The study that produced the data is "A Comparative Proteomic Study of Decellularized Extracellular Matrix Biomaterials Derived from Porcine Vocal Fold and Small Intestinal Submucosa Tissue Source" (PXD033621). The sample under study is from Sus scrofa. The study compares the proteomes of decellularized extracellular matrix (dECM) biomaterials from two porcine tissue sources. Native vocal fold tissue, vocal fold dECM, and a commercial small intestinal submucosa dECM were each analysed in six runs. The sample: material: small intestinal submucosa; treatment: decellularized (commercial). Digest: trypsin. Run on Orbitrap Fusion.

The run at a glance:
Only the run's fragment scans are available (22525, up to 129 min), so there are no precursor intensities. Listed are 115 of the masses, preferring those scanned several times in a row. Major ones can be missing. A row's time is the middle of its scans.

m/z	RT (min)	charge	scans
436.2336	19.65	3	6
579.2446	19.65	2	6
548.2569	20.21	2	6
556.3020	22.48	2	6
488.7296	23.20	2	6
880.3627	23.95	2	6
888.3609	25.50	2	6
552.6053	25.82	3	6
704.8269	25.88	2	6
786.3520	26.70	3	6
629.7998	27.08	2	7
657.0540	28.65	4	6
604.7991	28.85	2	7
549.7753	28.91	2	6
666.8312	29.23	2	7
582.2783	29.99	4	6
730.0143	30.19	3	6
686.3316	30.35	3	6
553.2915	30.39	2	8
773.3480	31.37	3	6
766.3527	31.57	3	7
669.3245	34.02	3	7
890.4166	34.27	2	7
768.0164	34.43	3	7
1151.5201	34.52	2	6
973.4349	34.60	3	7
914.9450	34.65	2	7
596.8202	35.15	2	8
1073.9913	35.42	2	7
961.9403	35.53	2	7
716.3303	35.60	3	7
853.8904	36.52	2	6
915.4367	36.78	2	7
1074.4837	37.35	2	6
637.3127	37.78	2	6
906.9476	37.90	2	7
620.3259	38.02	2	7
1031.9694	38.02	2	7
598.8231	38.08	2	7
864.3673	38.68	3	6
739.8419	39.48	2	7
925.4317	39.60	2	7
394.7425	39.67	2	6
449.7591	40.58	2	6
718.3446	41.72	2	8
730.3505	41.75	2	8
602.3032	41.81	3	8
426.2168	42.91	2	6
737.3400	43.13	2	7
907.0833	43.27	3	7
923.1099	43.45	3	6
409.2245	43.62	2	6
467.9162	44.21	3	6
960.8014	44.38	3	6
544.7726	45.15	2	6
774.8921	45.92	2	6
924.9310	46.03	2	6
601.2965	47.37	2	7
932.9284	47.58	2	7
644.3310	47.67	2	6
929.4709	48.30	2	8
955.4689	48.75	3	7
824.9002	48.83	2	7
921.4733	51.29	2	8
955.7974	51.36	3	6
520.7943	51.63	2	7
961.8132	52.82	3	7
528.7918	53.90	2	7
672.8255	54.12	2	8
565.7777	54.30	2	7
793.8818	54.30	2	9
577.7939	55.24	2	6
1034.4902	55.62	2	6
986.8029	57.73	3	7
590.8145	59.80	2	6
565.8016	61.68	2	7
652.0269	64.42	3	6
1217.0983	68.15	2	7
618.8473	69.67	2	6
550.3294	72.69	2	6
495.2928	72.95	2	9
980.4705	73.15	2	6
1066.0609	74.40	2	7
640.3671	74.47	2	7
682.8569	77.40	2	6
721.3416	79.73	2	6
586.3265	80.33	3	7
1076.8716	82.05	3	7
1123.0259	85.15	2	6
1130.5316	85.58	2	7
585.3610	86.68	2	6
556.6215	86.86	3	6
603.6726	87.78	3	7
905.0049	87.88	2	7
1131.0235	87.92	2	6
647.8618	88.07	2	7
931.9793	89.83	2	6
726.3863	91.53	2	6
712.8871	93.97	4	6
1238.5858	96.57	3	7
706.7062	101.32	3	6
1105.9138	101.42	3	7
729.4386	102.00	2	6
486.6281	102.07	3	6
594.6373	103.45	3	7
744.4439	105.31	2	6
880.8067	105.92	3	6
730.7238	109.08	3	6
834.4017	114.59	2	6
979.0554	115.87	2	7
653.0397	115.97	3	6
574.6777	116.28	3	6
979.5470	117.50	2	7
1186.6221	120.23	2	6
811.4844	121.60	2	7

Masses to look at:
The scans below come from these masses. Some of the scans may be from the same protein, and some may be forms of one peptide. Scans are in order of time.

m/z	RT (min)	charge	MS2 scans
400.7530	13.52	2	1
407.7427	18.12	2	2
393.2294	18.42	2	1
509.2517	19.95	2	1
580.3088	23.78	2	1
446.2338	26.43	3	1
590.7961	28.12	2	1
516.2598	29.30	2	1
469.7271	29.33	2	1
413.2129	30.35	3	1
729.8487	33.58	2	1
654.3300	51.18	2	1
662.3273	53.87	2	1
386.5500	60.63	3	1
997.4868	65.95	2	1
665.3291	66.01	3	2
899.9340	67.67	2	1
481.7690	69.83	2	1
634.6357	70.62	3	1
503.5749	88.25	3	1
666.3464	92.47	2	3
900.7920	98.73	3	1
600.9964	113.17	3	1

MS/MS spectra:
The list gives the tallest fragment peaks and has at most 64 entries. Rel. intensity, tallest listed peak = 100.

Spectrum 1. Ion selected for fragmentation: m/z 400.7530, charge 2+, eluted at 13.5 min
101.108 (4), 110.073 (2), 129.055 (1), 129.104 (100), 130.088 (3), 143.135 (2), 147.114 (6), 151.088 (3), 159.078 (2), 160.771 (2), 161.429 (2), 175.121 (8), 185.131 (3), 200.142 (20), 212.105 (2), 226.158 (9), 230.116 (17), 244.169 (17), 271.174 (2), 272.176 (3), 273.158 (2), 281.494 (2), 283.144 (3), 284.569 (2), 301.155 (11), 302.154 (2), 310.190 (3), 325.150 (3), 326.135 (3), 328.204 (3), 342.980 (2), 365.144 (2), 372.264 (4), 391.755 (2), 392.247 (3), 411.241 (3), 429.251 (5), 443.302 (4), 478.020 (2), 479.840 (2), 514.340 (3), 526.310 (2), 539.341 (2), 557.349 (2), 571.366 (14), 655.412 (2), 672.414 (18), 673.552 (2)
Sequence: KTGAAKPK
Match confidence: 0.99
Annotated peaks:
| m/z | ion |
|---|---|
| 101.11 | a1+ |
| 129.10 | y1-H2O+ |
| 130.09 | y1-NH3+ |
| 147.11 | y1+ |
| 212.11 | int. TGA-H2O |
| 226.16 | y2-H2O+ |
| 230.12 | int. TGA |
| 244.17 | y2+ |
| 301.16 | int. TGAA |
| 328.20 | int. GAAK |
| 372.26 | y3+ |
| 391.76 | prec-H2O++ |
| 392.25 | prec-NH3++ |
| 411.24 | b5-H2O+ |
| 429.25 | b5+ |
| 443.30 | y4+ |
| 514.34 | y5+ |
| 539.34 | b6-H2O+ |
| 557.35 | b6+ |
| 571.37 | y6+ |
| 672.41 | y7+ |

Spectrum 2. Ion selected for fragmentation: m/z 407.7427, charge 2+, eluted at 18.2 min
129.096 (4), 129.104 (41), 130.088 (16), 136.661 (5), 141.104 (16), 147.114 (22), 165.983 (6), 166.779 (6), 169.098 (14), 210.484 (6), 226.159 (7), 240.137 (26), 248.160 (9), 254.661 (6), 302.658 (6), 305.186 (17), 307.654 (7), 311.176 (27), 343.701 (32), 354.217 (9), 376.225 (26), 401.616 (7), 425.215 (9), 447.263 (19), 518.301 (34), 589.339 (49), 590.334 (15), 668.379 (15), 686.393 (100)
Sequence: KPAAAAGTK
Match confidence: 0.99
Annotated peaks:
| m/z | ion |
|---|---|
| 129.10 | y1-H2O+ |
| 130.09 | y1-NH3+ |
| 141.10 | int. PA-CO |
| 147.11 | y1+ |
| 169.10 | int. PA |
| 226.16 | b2+ |
| 240.14 | int. PAA |
| 305.19 | y3+ |
| 311.18 | int. PAAA |
| 343.70 | y8++ |
| 376.23 | y4+ |
| 447.26 | y5+ |
| 518.30 | y6+ |
| 589.34 | y7+ |
| 668.38 | b8+ |
| 686.39 | y8+ |

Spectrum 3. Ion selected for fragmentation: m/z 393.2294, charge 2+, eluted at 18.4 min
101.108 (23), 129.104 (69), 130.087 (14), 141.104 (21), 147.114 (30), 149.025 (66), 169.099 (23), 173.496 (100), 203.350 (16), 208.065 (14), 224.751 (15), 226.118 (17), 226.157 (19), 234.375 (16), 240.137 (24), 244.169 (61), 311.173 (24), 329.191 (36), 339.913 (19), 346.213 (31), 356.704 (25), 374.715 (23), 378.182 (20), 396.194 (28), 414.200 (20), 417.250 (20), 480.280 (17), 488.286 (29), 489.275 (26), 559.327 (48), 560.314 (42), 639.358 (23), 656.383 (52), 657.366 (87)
Sequence: KPAGSTPK
Match confidence: 0.99
Annotated peaks:
| m/z | ion |
|---|---|
| 101.11 | a1+ |
| 129.10 | y1-H2O+ |
| 130.09 | y1-NH3+ |
| 147.11 | y1+ |
| 169.10 | b4-NH3++ |
| 226.16 | b2+ |
| 244.17 | y2+ |
| 311.17 | b7-H2O++ |
| 329.19 | y7++ |
| 489.28 | y5+ |
| 560.31 | y6+ |
| 639.36 | b7+ |
| 657.37 | y7+ |

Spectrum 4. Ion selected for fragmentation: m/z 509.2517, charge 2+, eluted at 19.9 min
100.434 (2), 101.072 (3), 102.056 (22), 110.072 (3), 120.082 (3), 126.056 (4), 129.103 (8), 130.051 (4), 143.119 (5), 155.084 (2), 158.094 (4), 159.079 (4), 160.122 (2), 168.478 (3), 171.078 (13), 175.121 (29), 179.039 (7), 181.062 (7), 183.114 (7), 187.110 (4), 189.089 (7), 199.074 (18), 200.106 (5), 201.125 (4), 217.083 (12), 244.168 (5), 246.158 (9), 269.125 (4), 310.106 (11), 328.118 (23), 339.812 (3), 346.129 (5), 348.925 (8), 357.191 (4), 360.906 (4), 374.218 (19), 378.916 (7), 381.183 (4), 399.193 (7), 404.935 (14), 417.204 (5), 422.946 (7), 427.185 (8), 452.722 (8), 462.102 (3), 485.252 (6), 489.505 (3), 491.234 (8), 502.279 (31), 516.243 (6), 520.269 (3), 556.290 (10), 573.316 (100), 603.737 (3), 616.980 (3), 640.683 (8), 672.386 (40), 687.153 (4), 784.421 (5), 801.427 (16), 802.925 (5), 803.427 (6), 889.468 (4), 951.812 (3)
Sequence: ESEVAQQAR
Match confidence: 0.99
Annotated peaks:
| m/z | ion |
|---|---|
| 101.07 | imm Q |
| 102.06 | a1+ |
| 158.09 | y1-NH3+ |
| 175.12 | y1+ |
| 189.09 | a2+ |
| 199.07 | b2-H2O+ |
| 200.11 | int. AQ |
| 217.08 | b2+ |
| 246.16 | y2+ |
| 328.12 | b3-H2O+ |
| 346.13 | b3+ |
| 357.19 | y3-NH3+ |
| 374.22 | y3+ |
| 427.19 | b4-H2O+ |
| 485.25 | y4-NH3+ |
| 502.28 | y4+ |
| 556.29 | y5-NH3+ |
| 573.32 | y5+ |
| 672.39 | y6+ |
| 801.43 | y7+ |

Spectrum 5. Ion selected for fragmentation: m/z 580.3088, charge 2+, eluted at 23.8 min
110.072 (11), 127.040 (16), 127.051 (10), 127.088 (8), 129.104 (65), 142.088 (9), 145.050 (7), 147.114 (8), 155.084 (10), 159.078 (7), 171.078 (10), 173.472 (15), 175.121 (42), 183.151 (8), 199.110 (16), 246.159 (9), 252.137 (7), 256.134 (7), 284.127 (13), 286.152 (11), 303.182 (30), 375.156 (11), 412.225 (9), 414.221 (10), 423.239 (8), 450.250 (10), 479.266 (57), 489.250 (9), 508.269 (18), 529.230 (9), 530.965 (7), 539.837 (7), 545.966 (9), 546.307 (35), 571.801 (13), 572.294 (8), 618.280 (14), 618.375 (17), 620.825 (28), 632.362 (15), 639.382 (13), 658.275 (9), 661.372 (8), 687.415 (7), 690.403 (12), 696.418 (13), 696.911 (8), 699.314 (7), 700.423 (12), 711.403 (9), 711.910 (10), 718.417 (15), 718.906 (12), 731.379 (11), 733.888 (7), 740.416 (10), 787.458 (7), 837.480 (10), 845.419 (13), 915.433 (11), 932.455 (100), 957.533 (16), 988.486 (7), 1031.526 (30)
Sequence: KVSNLENEAR
Match confidence: 0.99
Annotated peaks:
| m/z | ion |
|---|---|
| 175.12 | y1+ |
| 246.16 | y2+ |
| 412.23 | b4-NH3+ |
| 489.25 | y4+ |
| 571.80 | prec-NH3++ |
| 618.28 | y5+ |
| 731.38 | y6+ |
| 845.42 | y7+ |
| 915.43 | y8-NH3+ |
| 932.46 | y8+ |
| 1031.53 | y9+ |

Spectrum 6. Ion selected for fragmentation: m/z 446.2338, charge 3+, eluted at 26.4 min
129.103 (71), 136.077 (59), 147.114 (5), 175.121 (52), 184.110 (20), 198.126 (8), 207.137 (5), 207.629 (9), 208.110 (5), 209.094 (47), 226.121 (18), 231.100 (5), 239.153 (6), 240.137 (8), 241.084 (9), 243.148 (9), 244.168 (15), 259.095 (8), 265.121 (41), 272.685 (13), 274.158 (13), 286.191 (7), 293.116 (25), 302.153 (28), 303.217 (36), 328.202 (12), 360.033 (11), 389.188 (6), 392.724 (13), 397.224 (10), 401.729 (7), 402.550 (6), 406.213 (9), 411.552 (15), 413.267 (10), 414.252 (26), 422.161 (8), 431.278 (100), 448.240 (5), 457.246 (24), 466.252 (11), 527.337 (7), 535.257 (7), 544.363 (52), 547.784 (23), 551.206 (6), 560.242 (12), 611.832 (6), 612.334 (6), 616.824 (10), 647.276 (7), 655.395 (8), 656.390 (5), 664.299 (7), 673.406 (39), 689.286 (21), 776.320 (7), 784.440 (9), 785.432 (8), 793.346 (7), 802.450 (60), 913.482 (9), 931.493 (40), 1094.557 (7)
Sequence: NKYEEEIQKR
Match confidence: 0.99
Annotated peaks:
| m/z | ion |
|---|---|
| 136.08 | imm Y |
| 175.12 | y1+ |
| 207.63 | y3-NH3++ |
| 226.12 | b2-NH3+ |
| 231.10 | int. EE-CO |
| 241.08 | int. EE-H2O |
| 243.15 | b2+ |
| 259.10 | int. EE |
| 265.12 | int. YE-CO |
| 272.69 | y4++ |
| 286.19 | y2-NH3+ |
| 293.12 | int. YE |
| 303.22 | y2+ |
| 328.20 | y5-H2O++ |
| 389.19 | b3-NH3+ |
| 392.72 | y6-H2O++ |
| 401.73 | y6++ |
| 406.21 | b3+ |
| 413.27 | y3-H2O+ |
| 414.25 | y3-NH3+ |
| 422.16 | int. YEE |
| 431.28 | y3+ |
| 457.25 | y7-H2O++ |
| 466.25 | y7++ |
| 527.34 | y4-NH3+ |
| 535.26 | b4+ |
| 544.36 | y4+ |
| 547.78 | y8++ |
| 551.21 | int. YEEE |
| 611.83 | y9++ |
| 612.33 | y9++ iso1 |
| 647.28 | b5-NH3+ |
| 655.40 | y5-H2O+ |
| 664.30 | b5+ |
| 673.41 | y5+ |
| 776.32 | b6-NH3+ |
| 784.44 | y6-H2O+ |
| 793.35 | b6+ |
| 802.45 | y6+ |
| 913.48 | y7-H2O+ |
| 931.49 | y7+ |
| 1094.56 | y8+ |

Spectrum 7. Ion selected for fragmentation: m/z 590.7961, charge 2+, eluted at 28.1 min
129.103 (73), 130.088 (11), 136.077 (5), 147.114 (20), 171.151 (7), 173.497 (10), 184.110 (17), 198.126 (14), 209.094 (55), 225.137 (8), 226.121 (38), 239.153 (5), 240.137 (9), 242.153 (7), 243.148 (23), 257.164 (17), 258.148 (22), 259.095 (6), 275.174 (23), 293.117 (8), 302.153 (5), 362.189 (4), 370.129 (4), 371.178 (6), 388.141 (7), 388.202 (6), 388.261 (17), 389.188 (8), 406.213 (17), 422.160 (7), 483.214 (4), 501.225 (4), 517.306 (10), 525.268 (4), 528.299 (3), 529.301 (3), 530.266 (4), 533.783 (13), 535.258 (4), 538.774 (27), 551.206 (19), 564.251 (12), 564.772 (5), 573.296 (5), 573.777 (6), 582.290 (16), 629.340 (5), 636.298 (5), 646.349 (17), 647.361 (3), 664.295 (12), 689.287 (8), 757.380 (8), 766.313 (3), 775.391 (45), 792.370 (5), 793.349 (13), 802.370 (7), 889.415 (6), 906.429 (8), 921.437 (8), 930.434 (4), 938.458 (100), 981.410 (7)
Relative to scan 6, this peptide measures about 156.10 Da lighter. Recurring here: that scan's b2+, b3+, b4+, b5+ and b6+. Moved by the same mass: that scan's y2+ to 147.11 (y1+ here), y3+ to 275.17 (y2+ here), y4+ to 388.26 (y3+ here), y5+ to 517.31 (y4+ here), y6+ to 646.35 (y5+ here).
Sequence: NKYEEEIQK
Match confidence: 0.99
Annotated peaks:
| m/z | ion |
|---|---|
| 129.10 | y1-H2O+ |
| 130.09 | y1-NH3+ |
| 136.08 | imm Y |
| 147.11 | y1+ |
| 225.14 | b2-H2O+ |
| 226.12 | b2-NH3+ |
| 242.15 | int. IQ |
| 243.15 | b2+ |
| 257.16 | y2-H2O+ |
| 258.15 | y2-NH3+ |
| 259.10 | int. EE |
| 275.17 | y2+ |
| 293.12 | int. YE |
| 370.13 | int. EEE-H2O |
| 388.14 | int. EEE |
| 388.20 | y6++ |
| 388.26 | y3+ |
| 389.19 | b3-NH3+ |
| 406.21 | b3+ |
| 422.16 | int. YEE |
| 501.23 | int. EEEI |
| 517.31 | y4+ |
| 525.27 | y8-NH3++ |
| 533.78 | y8++ |
| 535.26 | b4+ |
| 551.21 | int. YEEE |
| 582.29 | prec-NH3++ |
| 646.35 | y5+ |
| 664.30 | b5+ |
| 757.38 | y6-H2O+ |
| 775.39 | y6+ |
| 793.35 | b6+ |
| 889.42 | b7-NH3+ |
| 906.43 | b7+ |
| 921.44 | y7-NH3+ |
| 938.46 | y7+ |

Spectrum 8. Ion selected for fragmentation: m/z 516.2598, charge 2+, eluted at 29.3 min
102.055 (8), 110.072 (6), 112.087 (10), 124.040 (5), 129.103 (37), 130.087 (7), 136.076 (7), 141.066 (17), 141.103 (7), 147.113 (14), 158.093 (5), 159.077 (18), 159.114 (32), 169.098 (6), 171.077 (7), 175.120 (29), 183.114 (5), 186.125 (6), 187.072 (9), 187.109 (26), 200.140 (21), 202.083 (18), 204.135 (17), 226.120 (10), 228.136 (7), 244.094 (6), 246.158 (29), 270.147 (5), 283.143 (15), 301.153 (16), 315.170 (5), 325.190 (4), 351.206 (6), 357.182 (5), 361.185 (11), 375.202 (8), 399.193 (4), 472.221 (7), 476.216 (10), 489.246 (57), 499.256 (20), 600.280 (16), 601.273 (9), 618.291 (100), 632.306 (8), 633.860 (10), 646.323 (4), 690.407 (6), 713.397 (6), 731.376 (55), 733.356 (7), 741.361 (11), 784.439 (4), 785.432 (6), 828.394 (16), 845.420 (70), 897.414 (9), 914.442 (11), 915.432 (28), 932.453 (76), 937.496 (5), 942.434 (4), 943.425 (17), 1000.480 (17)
Compared with scan 5, the neutral mass is about 128.10 Da lighter. The peaks in common include scan 5's y1+, y2+, y4+, y5+, y6+, y7+ and y8+.
Sequence: VSNLENEAR
Match confidence: 0.99
Annotated peaks:
| m/z | ion |
|---|---|
| 102.06 | imm E |
| 112.09 | imm R-NH3 |
| 158.09 | y1-NH3+ |
| 159.11 | a2+ |
| 169.10 | b2-H2O+ |
| 175.12 | y1+ |
| 187.11 | b2+ |
| 200.14 | int. NL-CO |
| 202.08 | int. SN |
| 228.14 | int. NL |
| 244.09 | int. EN |
| 246.16 | y2+ |
| 283.14 | b3-H2O+ |
| 301.15 | b3+ |
| 315.17 | int. SNL |
| 357.18 | y6-H2O++ |
| 375.20 | y3+ |
| 472.22 | y4-NH3+ |
| 489.25 | y4+ |
| 600.28 | y5-H2O+ |
| 618.29 | y5+ |
| 731.38 | y6+ |
| 828.39 | y7-NH3+ |
| 845.42 | y7+ |
| 914.44 | y8-H2O+ |
| 915.43 | y8-NH3+ |
| 932.45 | y8+ |

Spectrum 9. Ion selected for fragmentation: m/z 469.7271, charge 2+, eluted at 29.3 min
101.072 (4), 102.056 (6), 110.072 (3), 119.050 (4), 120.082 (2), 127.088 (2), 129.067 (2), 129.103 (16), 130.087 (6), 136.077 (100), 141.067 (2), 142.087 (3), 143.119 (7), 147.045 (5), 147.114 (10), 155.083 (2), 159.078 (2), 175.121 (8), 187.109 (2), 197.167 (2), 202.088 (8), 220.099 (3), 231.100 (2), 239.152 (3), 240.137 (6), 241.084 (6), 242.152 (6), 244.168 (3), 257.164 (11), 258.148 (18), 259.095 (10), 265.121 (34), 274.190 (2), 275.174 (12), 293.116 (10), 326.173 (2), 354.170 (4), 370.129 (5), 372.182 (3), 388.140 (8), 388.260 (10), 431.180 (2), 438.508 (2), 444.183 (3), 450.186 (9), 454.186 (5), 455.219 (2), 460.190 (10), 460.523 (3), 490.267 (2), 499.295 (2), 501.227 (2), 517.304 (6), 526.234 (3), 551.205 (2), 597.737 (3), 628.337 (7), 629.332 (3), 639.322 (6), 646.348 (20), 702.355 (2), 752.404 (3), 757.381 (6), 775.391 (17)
Compared with scan 7, the neutral mass is about 242.14 Da lighter. Recurring here: that scan's y1+, y2+, y3+, y4+, y5+ and y6+. Moved by the same mass: that scan's b4+ to 293.12 (b2+ here), b6+ to 551.21 (b4+ here).
Sequence: YEEEIQK
Match confidence: 0.99
Annotated peaks:
| m/z | ion |
|---|---|
| 101.07 | imm Q |
| 102.06 | imm E |
| 129.10 | y1-H2O+ |
| 130.09 | y1-NH3+ |
| 136.08 | imm Y |
| 147.11 | y1+ |
| 231.10 | int. EE-CO |
| 241.08 | int. EE-H2O |
| 242.15 | int. IQ |
| 257.16 | y2-H2O+ |
| 258.15 | y2-NH3+ |
| 259.10 | int. EE |
| 265.12 | a2+ |
| 275.17 | y2+ |
| 293.12 | b2+ |
| 354.17 | int. EEI-H2O |
| 370.13 | int. EEE-H2O |
| 372.18 | int. EEI |
| 388.14 | int. EEE |
| 388.26 | y3+ |
| 499.30 | y4-H2O+ |
| 501.23 | int. EEEI |
| 517.30 | y4+ |
| 551.21 | b4+ |
| 628.34 | y5-H2O+ |
| 646.35 | y5+ |
| 757.38 | y6-H2O+ |
| 775.39 | y6+ |

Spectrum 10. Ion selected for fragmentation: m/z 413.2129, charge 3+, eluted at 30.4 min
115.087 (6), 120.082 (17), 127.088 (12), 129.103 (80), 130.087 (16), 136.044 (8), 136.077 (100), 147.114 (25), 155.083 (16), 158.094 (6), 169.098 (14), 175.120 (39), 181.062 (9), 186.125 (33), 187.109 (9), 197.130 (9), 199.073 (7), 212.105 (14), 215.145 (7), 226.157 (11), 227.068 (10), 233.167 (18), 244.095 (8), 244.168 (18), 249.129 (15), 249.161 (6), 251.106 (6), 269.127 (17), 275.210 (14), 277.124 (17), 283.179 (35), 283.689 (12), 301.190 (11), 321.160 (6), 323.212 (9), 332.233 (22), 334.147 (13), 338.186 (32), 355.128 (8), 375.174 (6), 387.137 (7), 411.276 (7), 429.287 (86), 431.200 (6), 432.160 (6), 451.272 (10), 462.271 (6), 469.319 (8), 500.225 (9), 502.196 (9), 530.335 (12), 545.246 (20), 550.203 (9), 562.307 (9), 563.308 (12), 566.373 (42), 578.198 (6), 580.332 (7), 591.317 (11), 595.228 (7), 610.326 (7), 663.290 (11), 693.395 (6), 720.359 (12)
Sequence: IM[+31.9898]GPNYTPGKK
Match confidence: 0.90
Annotated peaks:
| m/z | ion |
|---|---|
| 129.10 | y1-H2O+ |
| 130.09 | y1-NH3+ |
| 136.08 | imm Y |
| 147.11 | y1+ |
| 215.15 | y4++ |
| 249.13 | a2+ |
| 269.13 | int. GPN |
| 275.21 | y2+ |
| 277.12 | b2+ |
| 283.18 | int. PGK |
| 332.23 | y3+ |
| 334.15 | b3+ |
| 411.28 | y4-H2O+ |
| 429.29 | y4+ |
| 431.20 | b4+ |
| 432.16 | int. M[+31.9898]GPN |
| 530.34 | y5+ |
| 545.25 | b5+ |
| 693.40 | y6+ |

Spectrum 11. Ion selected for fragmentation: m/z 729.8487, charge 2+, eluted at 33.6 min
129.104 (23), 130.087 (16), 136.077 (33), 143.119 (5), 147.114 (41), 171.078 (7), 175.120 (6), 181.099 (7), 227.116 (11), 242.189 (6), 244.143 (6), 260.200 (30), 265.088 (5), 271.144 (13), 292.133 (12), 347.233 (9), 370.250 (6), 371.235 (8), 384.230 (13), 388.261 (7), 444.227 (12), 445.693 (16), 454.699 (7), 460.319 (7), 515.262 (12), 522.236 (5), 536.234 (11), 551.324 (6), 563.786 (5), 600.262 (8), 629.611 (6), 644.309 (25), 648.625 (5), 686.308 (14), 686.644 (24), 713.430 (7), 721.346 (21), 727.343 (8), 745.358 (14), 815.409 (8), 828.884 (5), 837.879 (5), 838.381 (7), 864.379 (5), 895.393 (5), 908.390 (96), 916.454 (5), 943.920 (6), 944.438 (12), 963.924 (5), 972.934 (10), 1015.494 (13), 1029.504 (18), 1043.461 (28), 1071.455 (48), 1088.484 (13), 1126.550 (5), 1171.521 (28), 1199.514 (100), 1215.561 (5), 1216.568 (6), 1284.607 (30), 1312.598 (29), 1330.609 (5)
Sequence: SRAEAETM[+31.9898]YQIK
Match confidence: 0.90
Annotated peaks:
| m/z | ion |
|---|---|
| 129.10 | y1-H2O+ |
| 130.09 | y1-NH3+ |
| 136.08 | imm Y |
| 147.11 | y1+ |
| 227.12 | b2-NH3+ |
| 242.19 | y2-H2O+ |
| 244.14 | b2+ |
| 260.20 | y2+ |
| 265.09 | int. TM[+31.9898] |
| 292.13 | int. YQ |
| 370.25 | y3-H2O+ |
| 371.24 | y3-NH3+ |
| 388.26 | y3+ |
| 444.23 | b4+ |
| 445.69 | b8-H2O++ |
| 454.70 | b8++ |
| 515.26 | b5+ |
| 536.23 | b9++ |
| 551.32 | y4+ |
| 600.26 | b10++ |
| 644.31 | b6+ |
| 721.35 | prec-NH3++ |
| 727.34 | b7-H2O+ |
| 745.36 | b7+ |
| 815.41 | y6+ |
| 908.39 | b8+ |
| 1015.49 | y8+ |
| 1043.46 | a9+ |
| 1071.46 | b9+ |
| 1171.52 | a10+ |
| 1199.51 | b10+ |
| 1215.56 | y10+ |
| 1216.57 | y10+ iso1 |
| 1284.61 | a11+ |
| 1312.60 | b11+ |

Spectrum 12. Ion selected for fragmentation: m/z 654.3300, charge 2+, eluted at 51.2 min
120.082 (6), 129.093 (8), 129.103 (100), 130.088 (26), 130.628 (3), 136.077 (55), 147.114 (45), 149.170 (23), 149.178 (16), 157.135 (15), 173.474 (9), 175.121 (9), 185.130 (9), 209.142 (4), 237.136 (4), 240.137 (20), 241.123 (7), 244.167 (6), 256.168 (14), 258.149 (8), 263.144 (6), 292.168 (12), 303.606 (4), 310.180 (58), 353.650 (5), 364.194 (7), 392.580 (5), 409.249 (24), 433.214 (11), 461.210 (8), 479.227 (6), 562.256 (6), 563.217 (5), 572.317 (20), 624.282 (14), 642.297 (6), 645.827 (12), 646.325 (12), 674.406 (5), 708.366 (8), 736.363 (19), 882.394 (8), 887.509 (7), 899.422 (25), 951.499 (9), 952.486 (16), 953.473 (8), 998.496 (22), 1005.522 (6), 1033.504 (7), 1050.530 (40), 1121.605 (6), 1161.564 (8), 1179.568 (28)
Sequence: KES[+27.9949]YSIYVYK
Match confidence: 0.45
Competing matches: KESYS[+27.9949]IYVYK - 0.45
Annotated peaks (best match):
| m/z | ion |
|---|---|
| 129.10 | y1-H2O+ |
| 130.09 | y1-NH3+ |
| 136.08 | imm Y |
| 147.11 | y1+ |
| 240.14 | b2-H2O+ |
| 241.12 | b2-NH3+ |
| 258.15 | b2+ |
| 263.14 | int. YV |
| 292.17 | y2-H2O+ |
| 310.18 | y2+ |
| 364.19 | int. YSI |
| 409.25 | y3+ |
| 572.32 | y4+ |
| 645.83 | prec-NH3++ |
| 646.33 | prec-NH3++ iso1 |
| 708.37 | a6+ |
| 736.36 | b6+ |
| 882.39 | b7-NH3+ |
| 899.42 | b7+ |
| 998.50 | b8+ |
| 1033.50 | y8-NH3+ |
| 1050.53 | y8+ |
| 1161.56 | b9+ |
| 1179.57 | y9+ |

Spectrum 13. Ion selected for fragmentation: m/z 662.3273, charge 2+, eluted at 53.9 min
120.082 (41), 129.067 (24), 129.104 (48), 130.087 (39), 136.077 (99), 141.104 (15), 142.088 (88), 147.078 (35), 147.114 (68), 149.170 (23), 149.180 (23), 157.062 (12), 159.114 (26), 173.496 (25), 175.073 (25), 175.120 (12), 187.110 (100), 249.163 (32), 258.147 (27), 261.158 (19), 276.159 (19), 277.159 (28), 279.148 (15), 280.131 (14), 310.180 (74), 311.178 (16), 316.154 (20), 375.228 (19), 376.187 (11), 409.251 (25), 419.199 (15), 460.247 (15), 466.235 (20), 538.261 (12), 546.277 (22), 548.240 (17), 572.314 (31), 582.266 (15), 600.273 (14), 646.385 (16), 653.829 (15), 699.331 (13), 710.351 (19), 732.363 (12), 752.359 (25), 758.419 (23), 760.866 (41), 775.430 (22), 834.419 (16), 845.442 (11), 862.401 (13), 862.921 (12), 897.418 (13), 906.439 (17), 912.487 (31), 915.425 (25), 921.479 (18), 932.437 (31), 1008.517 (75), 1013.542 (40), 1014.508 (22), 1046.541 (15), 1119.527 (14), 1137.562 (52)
Sequence: K[+58.0055]ESYSVYVYK
Match confidence: 0.75
Annotated peaks:
| m/z | ion |
|---|---|
| 129.10 | y1-H2O+ |
| 130.09 | y1-NH3+ |
| 136.08 | imm Y |
| 147.11 | y1+ |
| 159.11 | a1+ |
| 310.18 | y2+ |
| 316.15 | b2+ |
| 409.25 | y3+ |
| 548.24 | b4-H2O+ |
| 572.31 | y4+ |
| 653.83 | prec-NH3++ |
| 752.36 | b6+ |
| 758.42 | y6+ |
| 897.42 | b7-H2O+ |
| 915.43 | b7+ |
| 921.48 | y7+ |
| 1008.52 | y8+ |
| 1014.51 | b8+ |
| 1137.56 | y9+ |

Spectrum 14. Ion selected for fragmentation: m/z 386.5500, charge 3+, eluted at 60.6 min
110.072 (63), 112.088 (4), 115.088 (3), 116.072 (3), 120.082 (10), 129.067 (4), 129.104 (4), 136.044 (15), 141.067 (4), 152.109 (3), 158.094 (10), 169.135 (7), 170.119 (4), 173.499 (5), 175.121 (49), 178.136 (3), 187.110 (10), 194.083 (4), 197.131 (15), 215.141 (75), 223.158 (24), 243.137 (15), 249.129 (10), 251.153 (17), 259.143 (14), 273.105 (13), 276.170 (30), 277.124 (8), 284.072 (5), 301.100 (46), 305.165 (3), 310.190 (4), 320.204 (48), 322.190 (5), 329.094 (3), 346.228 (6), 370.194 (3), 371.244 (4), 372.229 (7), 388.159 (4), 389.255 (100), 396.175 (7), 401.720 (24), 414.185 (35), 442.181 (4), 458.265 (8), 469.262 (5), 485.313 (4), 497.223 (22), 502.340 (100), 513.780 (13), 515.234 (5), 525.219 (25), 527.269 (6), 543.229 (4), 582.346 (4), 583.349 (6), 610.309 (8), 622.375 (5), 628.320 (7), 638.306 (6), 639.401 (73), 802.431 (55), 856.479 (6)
Sequence: LELM[+31.9898]HILTR
Match confidence: 0.90
Annotated peaks:
| m/z | ion |
|---|---|
| 110.07 | imm H |
| 112.09 | imm R-NH3 |
| 158.09 | y1-NH3+ |
| 175.12 | y1+ |
| 215.14 | a2+ |
| 223.16 | int. HI-CO |
| 243.14 | b2+ |
| 249.13 | int. LM[+31.9898]-CO |
| 251.15 | int. HI |
| 259.14 | y2-NH3+ |
| 273.11 | int. M[+31.9898]H-CO |
| 276.17 | y2+ |
| 277.12 | int. LM[+31.9898] |
| 301.10 | int. M[+31.9898]H |
| 320.20 | y5++ |
| 371.24 | y3-H2O+ |
| 372.23 | y3-NH3+ |
| 389.26 | y3+ |
| 401.72 | y6++ |
| 414.19 | int. LM[+31.9898]H |
| 458.27 | y7++ |
| 485.31 | y4-NH3+ |
| 502.34 | y4+ |
| 513.78 | y8-H2O++ |
| 527.27 | int. LM[+31.9898]HI |
| 543.23 | int. ELM[+31.9898]H |
| 622.38 | y5-NH3+ |
| 638.31 | b5-H2O+ |
| 639.40 | y5+ |
| 802.43 | y6+ |

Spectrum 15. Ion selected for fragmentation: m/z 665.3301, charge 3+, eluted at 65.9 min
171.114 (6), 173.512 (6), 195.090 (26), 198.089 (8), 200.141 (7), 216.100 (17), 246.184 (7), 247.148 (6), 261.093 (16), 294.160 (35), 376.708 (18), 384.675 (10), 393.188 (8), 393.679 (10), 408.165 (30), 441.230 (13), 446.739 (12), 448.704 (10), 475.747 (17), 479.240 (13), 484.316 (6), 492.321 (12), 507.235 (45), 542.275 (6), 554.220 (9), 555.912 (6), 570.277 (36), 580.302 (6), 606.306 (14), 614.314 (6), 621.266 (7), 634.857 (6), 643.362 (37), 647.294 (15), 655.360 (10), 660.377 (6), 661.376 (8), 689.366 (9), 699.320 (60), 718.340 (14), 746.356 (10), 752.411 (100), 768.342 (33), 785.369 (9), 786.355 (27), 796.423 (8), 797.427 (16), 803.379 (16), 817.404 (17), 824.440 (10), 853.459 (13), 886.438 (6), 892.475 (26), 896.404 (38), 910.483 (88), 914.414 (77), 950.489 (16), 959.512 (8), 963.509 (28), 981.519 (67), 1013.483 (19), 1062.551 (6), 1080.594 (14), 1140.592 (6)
Sequence: GHVFEESQVAGTPM[+31.9898]FVVK
Match confidence: 0.90
Annotated peaks:
| m/z | ion |
|---|---|
| 171.11 | int. VA |
| 195.09 | b2+ |
| 198.09 | int. SQ-H2O |
| 216.10 | int. SQ |
| 246.18 | y2+ |
| 247.15 | int. VF |
| 261.09 | int. PM[+31.9898] |
| 294.16 | b3+ |
| 376.71 | y6++ |
| 384.68 | b7-H2O++ |
| 393.68 | b7++ |
| 408.17 | int. PM[+31.9898]F |
| 441.23 | b4+ |
| 446.74 | y8-H2O++ |
| 448.70 | b8-H2O++ |
| 492.32 | y4+ |
| 507.24 | int. PM[+31.9898]FV |
| 570.28 | b5+ |
| 606.31 | int. PM[+31.9898]FVV |
| 655.36 | y5+ |
| 699.32 | b6+ |
| 752.41 | y6+ |
| 768.34 | b7-H2O+ |
| 786.36 | b7+ |
| 853.46 | y7+ |
| 892.48 | y8-H2O+ |
| 896.40 | b8-H2O+ |
| 910.48 | y8+ |
| 914.41 | b8+ |
| 963.51 | y9-H2O+ |
| 981.52 | y9+ |
| 1013.48 | b9+ |
| 1080.59 | y10+ |

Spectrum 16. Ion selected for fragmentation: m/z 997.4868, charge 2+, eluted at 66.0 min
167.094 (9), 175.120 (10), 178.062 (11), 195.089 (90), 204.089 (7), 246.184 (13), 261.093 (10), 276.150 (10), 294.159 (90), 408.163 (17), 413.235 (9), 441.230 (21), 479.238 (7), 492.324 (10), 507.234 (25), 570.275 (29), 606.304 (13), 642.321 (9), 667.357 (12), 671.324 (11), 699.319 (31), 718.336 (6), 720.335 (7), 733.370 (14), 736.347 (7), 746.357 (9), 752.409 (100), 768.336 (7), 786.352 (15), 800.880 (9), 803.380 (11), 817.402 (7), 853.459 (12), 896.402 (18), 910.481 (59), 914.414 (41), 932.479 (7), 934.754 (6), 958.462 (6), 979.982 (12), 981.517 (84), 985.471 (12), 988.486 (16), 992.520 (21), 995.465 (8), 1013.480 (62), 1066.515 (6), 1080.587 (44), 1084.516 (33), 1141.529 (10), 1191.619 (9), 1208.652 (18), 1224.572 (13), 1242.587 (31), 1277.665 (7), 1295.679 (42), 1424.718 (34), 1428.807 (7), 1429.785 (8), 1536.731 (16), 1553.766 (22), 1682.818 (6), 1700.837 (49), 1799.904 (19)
The same neutral mass as scan 15, in a different charge state and at about the same time. Recurring here: scan 15's b9+, y2+, y4+, y6+, y7+, y8+, y9+ and y10+.
Sequence: GHVFEESQVAGTPM[+31.9898]FVVK
Match confidence: 0.90
Annotated peaks:
| m/z | ion |
|---|---|
| 167.09 | a2+ |
| 195.09 | b2+ |
| 246.18 | y2+ |
| 261.09 | int. PM[+31.9898] |
| 276.15 | b3-H2O+ |
| 294.16 | b3+ |
| 408.16 | int. PM[+31.9898]F |
| 413.24 | a4+ |
| 441.23 | b4+ |
| 492.32 | y4+ |
| 507.23 | int. PM[+31.9898]FV |
| 570.28 | b5+ |
| 606.30 | int. PM[+31.9898]FVV |
| 671.32 | a6+ |
| 699.32 | b6+ |
| 752.41 | y6+ |
| 768.34 | b7-H2O+ |
| 786.35 | b7+ |
| 853.46 | y7+ |
| 896.40 | b8-H2O+ |
| 910.48 | y8+ |
| 914.41 | b8+ |
| 981.52 | y9+ |
| 988.49 | prec-H2O++ |
| 995.47 | b9-H2O+ |
| 1013.48 | b9+ |
| 1066.52 | b10-H2O+ |
| 1080.59 | y10+ |
| 1084.52 | b10+ |
| 1141.53 | b11+ |
| 1191.62 | y11-NH3+ |
| 1208.65 | y11+ |
| 1224.57 | b12-H2O+ |
| 1242.59 | b12+ |
| 1277.67 | y12-H2O+ |
| 1295.68 | y12+ |
| 1424.72 | y13+ |
| 1536.73 | y14-NH3+ |
| 1553.77 | y14+ |
| 1682.82 | y15-H2O+ |
| 1700.84 | y15+ |
| 1799.90 | y16+ |

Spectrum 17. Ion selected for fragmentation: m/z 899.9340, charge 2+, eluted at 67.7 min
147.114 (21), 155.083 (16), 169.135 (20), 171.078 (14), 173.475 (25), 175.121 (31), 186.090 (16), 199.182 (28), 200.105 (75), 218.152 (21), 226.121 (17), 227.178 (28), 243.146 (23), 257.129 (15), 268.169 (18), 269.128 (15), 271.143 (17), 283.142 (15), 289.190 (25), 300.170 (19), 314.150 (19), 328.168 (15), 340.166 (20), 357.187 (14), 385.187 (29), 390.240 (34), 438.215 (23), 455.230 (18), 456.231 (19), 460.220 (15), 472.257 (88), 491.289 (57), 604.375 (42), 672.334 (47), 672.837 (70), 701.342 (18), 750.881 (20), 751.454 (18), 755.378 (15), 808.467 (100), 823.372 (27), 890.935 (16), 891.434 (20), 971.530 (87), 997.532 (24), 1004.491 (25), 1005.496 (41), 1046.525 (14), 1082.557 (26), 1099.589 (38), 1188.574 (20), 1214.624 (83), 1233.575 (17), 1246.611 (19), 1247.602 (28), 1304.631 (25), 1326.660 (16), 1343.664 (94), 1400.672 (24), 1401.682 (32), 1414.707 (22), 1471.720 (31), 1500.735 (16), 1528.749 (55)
Sequence: AAGAGGAEDQYGFLTTAAK
Match confidence: 0.99
Annotated peaks:
| m/z | ion |
|---|---|
| 147.11 | y1+ |
| 186.09 | int. GAG |
| 200.11 | b3+ |
| 218.15 | y2+ |
| 243.15 | a4+ |
| 257.13 | int. AGAG |
| 271.14 | b4+ |
| 289.19 | y3+ |
| 300.17 | a5+ |
| 328.17 | b5+ |
| 385.19 | b6+ |
| 390.24 | y4+ |
| 438.22 | b7-H2O+ |
| 456.23 | b7+ |
| 491.29 | y5+ |
| 604.38 | y6+ |
| 672.33 | y12++ |
| 672.84 | y12++ iso1 |
| 808.47 | y8+ |
| 890.94 | prec-H2O++ |
| 891.43 | prec-NH3++ |
| 971.53 | y9+ |
| 1082.56 | y10-NH3+ |
| 1099.59 | y10+ |
| 1214.62 | y11+ |
| 1343.66 | y12+ |
| 1414.71 | y13+ |
| 1471.72 | y14+ |
| 1528.75 | y15+ |

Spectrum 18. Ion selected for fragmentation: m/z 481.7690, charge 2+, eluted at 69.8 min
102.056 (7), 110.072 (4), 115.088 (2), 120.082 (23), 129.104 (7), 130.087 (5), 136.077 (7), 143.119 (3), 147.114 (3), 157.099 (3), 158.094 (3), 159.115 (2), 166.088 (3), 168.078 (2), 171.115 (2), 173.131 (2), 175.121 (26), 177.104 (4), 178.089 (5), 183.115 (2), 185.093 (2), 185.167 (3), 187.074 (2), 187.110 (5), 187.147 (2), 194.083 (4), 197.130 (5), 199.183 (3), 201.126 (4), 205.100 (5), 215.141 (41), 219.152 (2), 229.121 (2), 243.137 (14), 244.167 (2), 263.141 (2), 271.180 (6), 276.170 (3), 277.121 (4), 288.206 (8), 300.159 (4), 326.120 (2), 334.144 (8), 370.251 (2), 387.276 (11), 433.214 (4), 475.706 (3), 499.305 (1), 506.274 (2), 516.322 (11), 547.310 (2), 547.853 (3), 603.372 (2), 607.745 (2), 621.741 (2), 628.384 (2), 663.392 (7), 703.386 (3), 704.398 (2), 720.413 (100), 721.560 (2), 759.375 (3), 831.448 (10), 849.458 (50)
Sequence: IEGFEVLR
Match confidence: 0.99
Annotated peaks:
| m/z | ion |
|---|---|
| 102.06 | imm E |
| 120.08 | imm F |
| 158.09 | y1-NH3+ |
| 175.12 | y1+ |
| 177.10 | int. GF-CO |
| 187.07 | int. EG |
| 201.13 | int. EV-CO |
| 205.10 | int. GF |
| 215.14 | a2+ |
| 229.12 | int. EV |
| 243.14 | b2+ |
| 271.18 | y2-NH3+ |
| 277.12 | int. FE |
| 288.21 | y2+ |
| 300.16 | b3+ |
| 334.14 | int. EGF |
| 370.25 | y3-NH3+ |
| 387.28 | y3+ |
| 433.21 | int. GFEV |
| 516.32 | y4+ |
| 663.39 | y5+ |
| 703.39 | y6-NH3+ |
| 720.41 | y6+ |
| 831.45 | y7-H2O+ |
| 849.46 | y7+ |

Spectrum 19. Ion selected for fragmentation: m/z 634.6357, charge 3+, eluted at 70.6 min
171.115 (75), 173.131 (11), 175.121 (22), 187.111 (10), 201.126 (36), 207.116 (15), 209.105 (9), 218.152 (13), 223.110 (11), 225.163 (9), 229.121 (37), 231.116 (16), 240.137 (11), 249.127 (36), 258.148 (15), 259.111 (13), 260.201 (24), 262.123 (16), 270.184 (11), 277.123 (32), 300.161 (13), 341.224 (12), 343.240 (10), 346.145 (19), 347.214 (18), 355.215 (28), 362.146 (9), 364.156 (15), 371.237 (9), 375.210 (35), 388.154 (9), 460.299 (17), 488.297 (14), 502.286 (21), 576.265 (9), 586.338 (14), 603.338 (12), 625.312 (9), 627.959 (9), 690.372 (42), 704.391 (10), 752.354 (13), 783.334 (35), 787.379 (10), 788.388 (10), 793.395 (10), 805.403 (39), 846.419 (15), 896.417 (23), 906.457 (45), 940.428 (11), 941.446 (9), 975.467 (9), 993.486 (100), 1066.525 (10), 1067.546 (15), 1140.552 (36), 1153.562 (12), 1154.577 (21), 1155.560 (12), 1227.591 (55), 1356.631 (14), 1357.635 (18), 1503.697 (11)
Sequence: VAVEFESFSTDSTFHAK
Match confidence: 0.99
Annotated peaks:
| m/z | ion |
|---|---|
| 171.12 | b2+ |
| 201.13 | y2-NH3+ |
| 218.15 | y2+ |
| 270.18 | b3+ |
| 300.16 | int. AVE |
| 346.15 | int. FES-H2O |
| 355.22 | y3+ |
| 364.16 | int. FES |
| 502.29 | y4+ |
| 603.34 | y5+ |
| 690.37 | y6+ |
| 752.35 | y13++ |
| 787.38 | y7-H2O+ |
| 788.39 | y7-H2O+ iso1 |
| 805.40 | y7+ |
| 975.47 | y9-H2O+ |
| 993.49 | y9+ |
| 1140.55 | y10+ |
| 1227.59 | y11+ |
| 1356.63 | y12+ |
| 1357.64 | y12+ iso1 |
| 1503.70 | y13+ |

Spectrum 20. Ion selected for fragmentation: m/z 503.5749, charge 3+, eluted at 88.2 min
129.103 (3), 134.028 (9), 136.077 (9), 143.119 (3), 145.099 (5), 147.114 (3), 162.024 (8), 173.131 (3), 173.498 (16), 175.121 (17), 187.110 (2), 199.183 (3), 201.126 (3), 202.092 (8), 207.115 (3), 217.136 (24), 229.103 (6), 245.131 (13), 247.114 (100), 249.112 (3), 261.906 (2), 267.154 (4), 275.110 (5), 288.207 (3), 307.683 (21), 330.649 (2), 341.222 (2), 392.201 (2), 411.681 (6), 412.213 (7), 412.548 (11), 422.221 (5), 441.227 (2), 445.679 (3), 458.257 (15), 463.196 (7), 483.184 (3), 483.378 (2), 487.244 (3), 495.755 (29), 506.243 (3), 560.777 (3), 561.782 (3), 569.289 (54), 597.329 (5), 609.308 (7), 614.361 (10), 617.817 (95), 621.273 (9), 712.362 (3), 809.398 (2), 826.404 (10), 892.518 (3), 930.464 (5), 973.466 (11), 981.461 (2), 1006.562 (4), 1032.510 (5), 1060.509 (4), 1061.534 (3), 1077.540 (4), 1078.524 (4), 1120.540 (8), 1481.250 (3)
Sequence: C[+58.0055]LPFFNDRPWR
Match confidence: 0.99
Annotated peaks:
| m/z | ion |
|---|---|
| 134.03 | a1+ |
| 175.12 | y1+ |
| 217.14 | int. PF-CO |
| 245.13 | int. PF |
| 247.11 | a2+ |
| 275.11 | b2+ |
| 307.68 | y4++ |
| 392.20 | int. PFF |
| 412.21 | y9+++ |
| 422.22 | y6++ |
| 441.23 | y3-NH3+ |
| 458.26 | y3+ |
| 487.24 | y7-NH3++ |
| 495.76 | y7++ |
| 506.24 | int. PFFN |
| 560.78 | y8-NH3++ |
| 569.29 | y8++ |
| 597.33 | y4-NH3+ |
| 609.31 | y9-NH3++ |
| 614.36 | y4+ |
| 617.82 | y9++ |
| 621.27 | int. PFFND |
| 712.36 | y5-NH3+ |
| 826.40 | y6-NH3+ |
| 973.47 | y7-NH3+ |
| 1120.54 | y8-NH3+ |

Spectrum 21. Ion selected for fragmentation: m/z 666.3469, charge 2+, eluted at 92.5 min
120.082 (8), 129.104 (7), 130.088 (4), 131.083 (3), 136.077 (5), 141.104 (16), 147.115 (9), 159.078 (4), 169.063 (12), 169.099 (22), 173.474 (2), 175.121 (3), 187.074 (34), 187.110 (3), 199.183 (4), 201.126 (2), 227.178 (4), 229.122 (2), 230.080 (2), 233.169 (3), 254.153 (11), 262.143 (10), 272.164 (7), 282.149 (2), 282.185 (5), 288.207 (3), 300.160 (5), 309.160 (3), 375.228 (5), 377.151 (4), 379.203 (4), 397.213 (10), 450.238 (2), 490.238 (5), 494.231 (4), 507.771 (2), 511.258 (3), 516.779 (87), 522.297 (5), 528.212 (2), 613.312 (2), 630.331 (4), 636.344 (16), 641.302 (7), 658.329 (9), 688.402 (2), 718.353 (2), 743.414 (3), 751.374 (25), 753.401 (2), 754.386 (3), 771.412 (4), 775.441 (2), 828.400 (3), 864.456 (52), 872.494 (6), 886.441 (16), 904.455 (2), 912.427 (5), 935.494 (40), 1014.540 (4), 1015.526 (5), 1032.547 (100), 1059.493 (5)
Sequence: EGIPALDNFLDK
Match confidence: 0.99
Annotated peaks:
| m/z | ion |
|---|---|
| 120.08 | imm F |
| 129.10 | y1-H2O+ |
| 130.09 | y1-NH3+ |
| 141.10 | int. PA-CO |
| 147.12 | y1+ |
| 159.08 | a2+ |
| 169.06 | b2-H2O+ |
| 169.10 | int. PA |
| 187.07 | b2+ |
| 201.13 | int. LD-CO |
| 229.12 | int. LD |
| 230.08 | int. DN |
| 262.14 | y2+ |
| 272.16 | a3+ |
| 282.15 | b3-H2O+ |
| 282.19 | int. IPA |
| 300.16 | b3+ |
| 375.23 | y3+ |
| 377.15 | int. DNF |
| 379.20 | b4-H2O+ |
| 397.21 | b4+ |
| 450.24 | b5-H2O+ |
| 490.24 | int. LDNF |
| 507.77 | y9-H2O++ |
| 511.26 | int. PALDN |
| 516.78 | y9++ |
| 522.30 | y4+ |
| 636.34 | y5+ |
| 658.33 | int. PALDNF |
| 751.37 | y6+ |
| 864.46 | y7+ |
| 935.49 | y8+ |
| 1014.54 | y9-H2O+ |
| 1015.53 | y9-NH3+ |
| 1032.55 | y9+ |

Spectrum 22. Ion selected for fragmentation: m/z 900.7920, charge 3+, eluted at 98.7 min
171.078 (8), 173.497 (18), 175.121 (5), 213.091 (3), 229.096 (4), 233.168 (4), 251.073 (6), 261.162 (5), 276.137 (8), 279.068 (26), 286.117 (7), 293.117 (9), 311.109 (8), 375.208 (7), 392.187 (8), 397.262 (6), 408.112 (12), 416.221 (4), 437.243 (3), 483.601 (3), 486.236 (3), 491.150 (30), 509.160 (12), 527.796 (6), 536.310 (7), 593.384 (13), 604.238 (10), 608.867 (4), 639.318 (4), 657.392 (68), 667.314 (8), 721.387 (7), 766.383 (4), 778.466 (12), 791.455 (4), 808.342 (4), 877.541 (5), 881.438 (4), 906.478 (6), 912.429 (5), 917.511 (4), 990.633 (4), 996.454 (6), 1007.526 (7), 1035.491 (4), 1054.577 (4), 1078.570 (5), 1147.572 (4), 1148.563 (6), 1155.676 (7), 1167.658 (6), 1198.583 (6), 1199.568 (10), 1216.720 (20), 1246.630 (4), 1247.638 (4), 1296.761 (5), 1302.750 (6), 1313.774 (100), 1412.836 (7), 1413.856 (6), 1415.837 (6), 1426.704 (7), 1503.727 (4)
Sequence: DM[+31.9898]ETIGFAVYEVPPELVGQPVHLK
Match confidence: 0.40
Annotated peaks:
| m/z | ion |
|---|---|
| 251.07 | a2+ |
| 276.14 | int. GFA |
| 279.07 | b2+ |
| 293.12 | int. YE |
| 375.21 | int. GFAV |
| 392.19 | int. VYE |
| 397.26 | y3+ |
| 408.11 | b3+ |
| 437.24 | int. PPEL |
| 491.15 | b4-H2O+ |
| 509.16 | b4+ |
| 536.31 | int. PPELV |
| 593.38 | y5+ |
| 604.24 | b5-H2O+ |
| 608.87 | y11++ |
| 657.39 | y12++ |
| 778.47 | y7+ |
| 877.54 | y8+ |
| 996.45 | b9+ |
| 1216.72 | y11+ |
| 1313.77 | y12+ |
| 1412.84 | y13+ |

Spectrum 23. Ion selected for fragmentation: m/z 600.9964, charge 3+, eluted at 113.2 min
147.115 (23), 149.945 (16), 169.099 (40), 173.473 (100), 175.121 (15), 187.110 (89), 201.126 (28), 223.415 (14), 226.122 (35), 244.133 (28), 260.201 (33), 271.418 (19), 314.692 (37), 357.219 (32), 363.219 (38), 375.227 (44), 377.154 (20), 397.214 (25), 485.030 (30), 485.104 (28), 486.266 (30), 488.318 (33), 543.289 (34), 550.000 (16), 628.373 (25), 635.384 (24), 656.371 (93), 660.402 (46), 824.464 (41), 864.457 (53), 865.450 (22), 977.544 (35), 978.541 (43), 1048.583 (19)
Sequence: GLK[+58.0055]EGIPALDNFLDKL
Match confidence: 0.70
Annotated peaks:
| m/z | ion |
|---|---|
| 260.20 | y2+ |
| 357.22 | b3+ |
| 375.23 | y3+ |
| 377.15 | int. DNF |
| 397.21 | int. EGIP |
| 486.27 | b4+ |
| 488.32 | y4+ |
| 543.29 | b5+ |
| 628.37 | a6+ |
| 635.38 | y5+ |
| 656.37 | b6+ |
| 824.46 | b8+ |
| 864.46 | y7+ |
| 977.54 | y8+ |
| 978.54 | y8+ iso1 |
| 1048.58 | y9+ |

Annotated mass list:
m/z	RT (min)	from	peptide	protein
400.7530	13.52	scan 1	KTGAAKPK	a variant or close relative of H2BC9
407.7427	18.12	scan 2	KPAAAAGTK	H2BC9
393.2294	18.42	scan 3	KPAGSTPK	a variant or close relative of H2BC9
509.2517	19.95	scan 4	ESEVAQQAR	APOC3
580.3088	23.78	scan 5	KVSNLENEAR	LAMC1
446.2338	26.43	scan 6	NKYEEEIQKR	Keratin, type II cytoskeletal 8 (A0A480KAI2) (or a close relative)
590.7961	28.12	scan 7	NKYEEEIQK	Keratin, type II cytoskeletal 8 (A0A480KAI2) (or a close relative)
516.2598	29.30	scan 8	VSNLENEAR	LAMC1
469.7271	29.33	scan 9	YEEEIQK	Keratin, type II cytoskeletal 8 (A0A480KAI2) (or a close relative)
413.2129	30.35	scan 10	IM[+31.9898]GPNYTPGKK	Elongation factor 2 (A0A8D1M3L4)
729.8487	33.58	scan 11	SRAEAETM[+31.9898]YQIK	Keratin, type II cytoskeletal 8 (A0A480KAI2) (or a close relative)
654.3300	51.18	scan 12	KES[+27.9949]YSIYVYK (site uncertain)	a variant or close relative of H2BC9
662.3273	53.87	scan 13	K[+58.0055]ESYSVYVYK (uncertain)	H2BC9, if the peptide is right
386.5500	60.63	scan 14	LELM[+31.9898]HILTR	CASP3
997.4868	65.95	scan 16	GHVFEESQVAGTPM[+31.9898]FVVK	Elongation factor 2 (A0A8D1M3L4)
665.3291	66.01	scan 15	GHVFEESQVAGTPM[+31.9898]FVVK	Elongation factor 2 (A0A8D1M3L4)
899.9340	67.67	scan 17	AAGAGGAEDQYGFLTTAAK	MAP1B
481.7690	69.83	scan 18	IEGFEVLR	Protein phosphatase 1 regulatory subunit 7 (A0A8D1WKB8)
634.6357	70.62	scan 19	VAVEFESFSTDSTFHAK	CASP3
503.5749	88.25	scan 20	C[+58.0055]LPFFNDRPWR	LAMC1
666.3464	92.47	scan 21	EGIPALDNFLDK	Elongation factor 2 (A0A8D1M3L4)
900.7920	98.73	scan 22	DM[+31.9898]ETIGFAVYEVPPELVGQPVHLK (only a guess)	CAPN1, if the peptide is right
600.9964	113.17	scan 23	GLK[+58.0055]EGIPALDNFLDKL (uncertain)	Elongation factor 2 (A0A8D1M3L4), if the peptide is right

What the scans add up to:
- Scans 1, 2, 3 and 12: 4 peptides of Histone H2B (H2BC9, A0A8D0R4J0) or of its close relatives. Scan 13 may belong here too.
- Scans 5, 8 and 20: 3 peptides of Laminin subunit gamma-1 (LAMC1, A0A8D0REQ7). These scans cover residues 318-328 and 1556-1565 of its 1608 residues.
- Scans 6, 7, 9 and 11: 4 peptides of Keratin, type II cytoskeletal 8 (A0A480KAI2). These scans cover residues 220-229 and 317-328 of its 524 residues.
- Scans 10, 15, 16 and 21: 3 peptides of Elongation factor 2 (A0A8D1M3L4). These scans cover residues 456-466, 795-812 and 873-884 of its 885 residues. Scan 23 may belong here too.
- Scans 14 and 19: 2 peptides of Caspase-3 (CASP3, Q95ND5). These scans cover residues 230-238 and 243-259 of its 277 residues.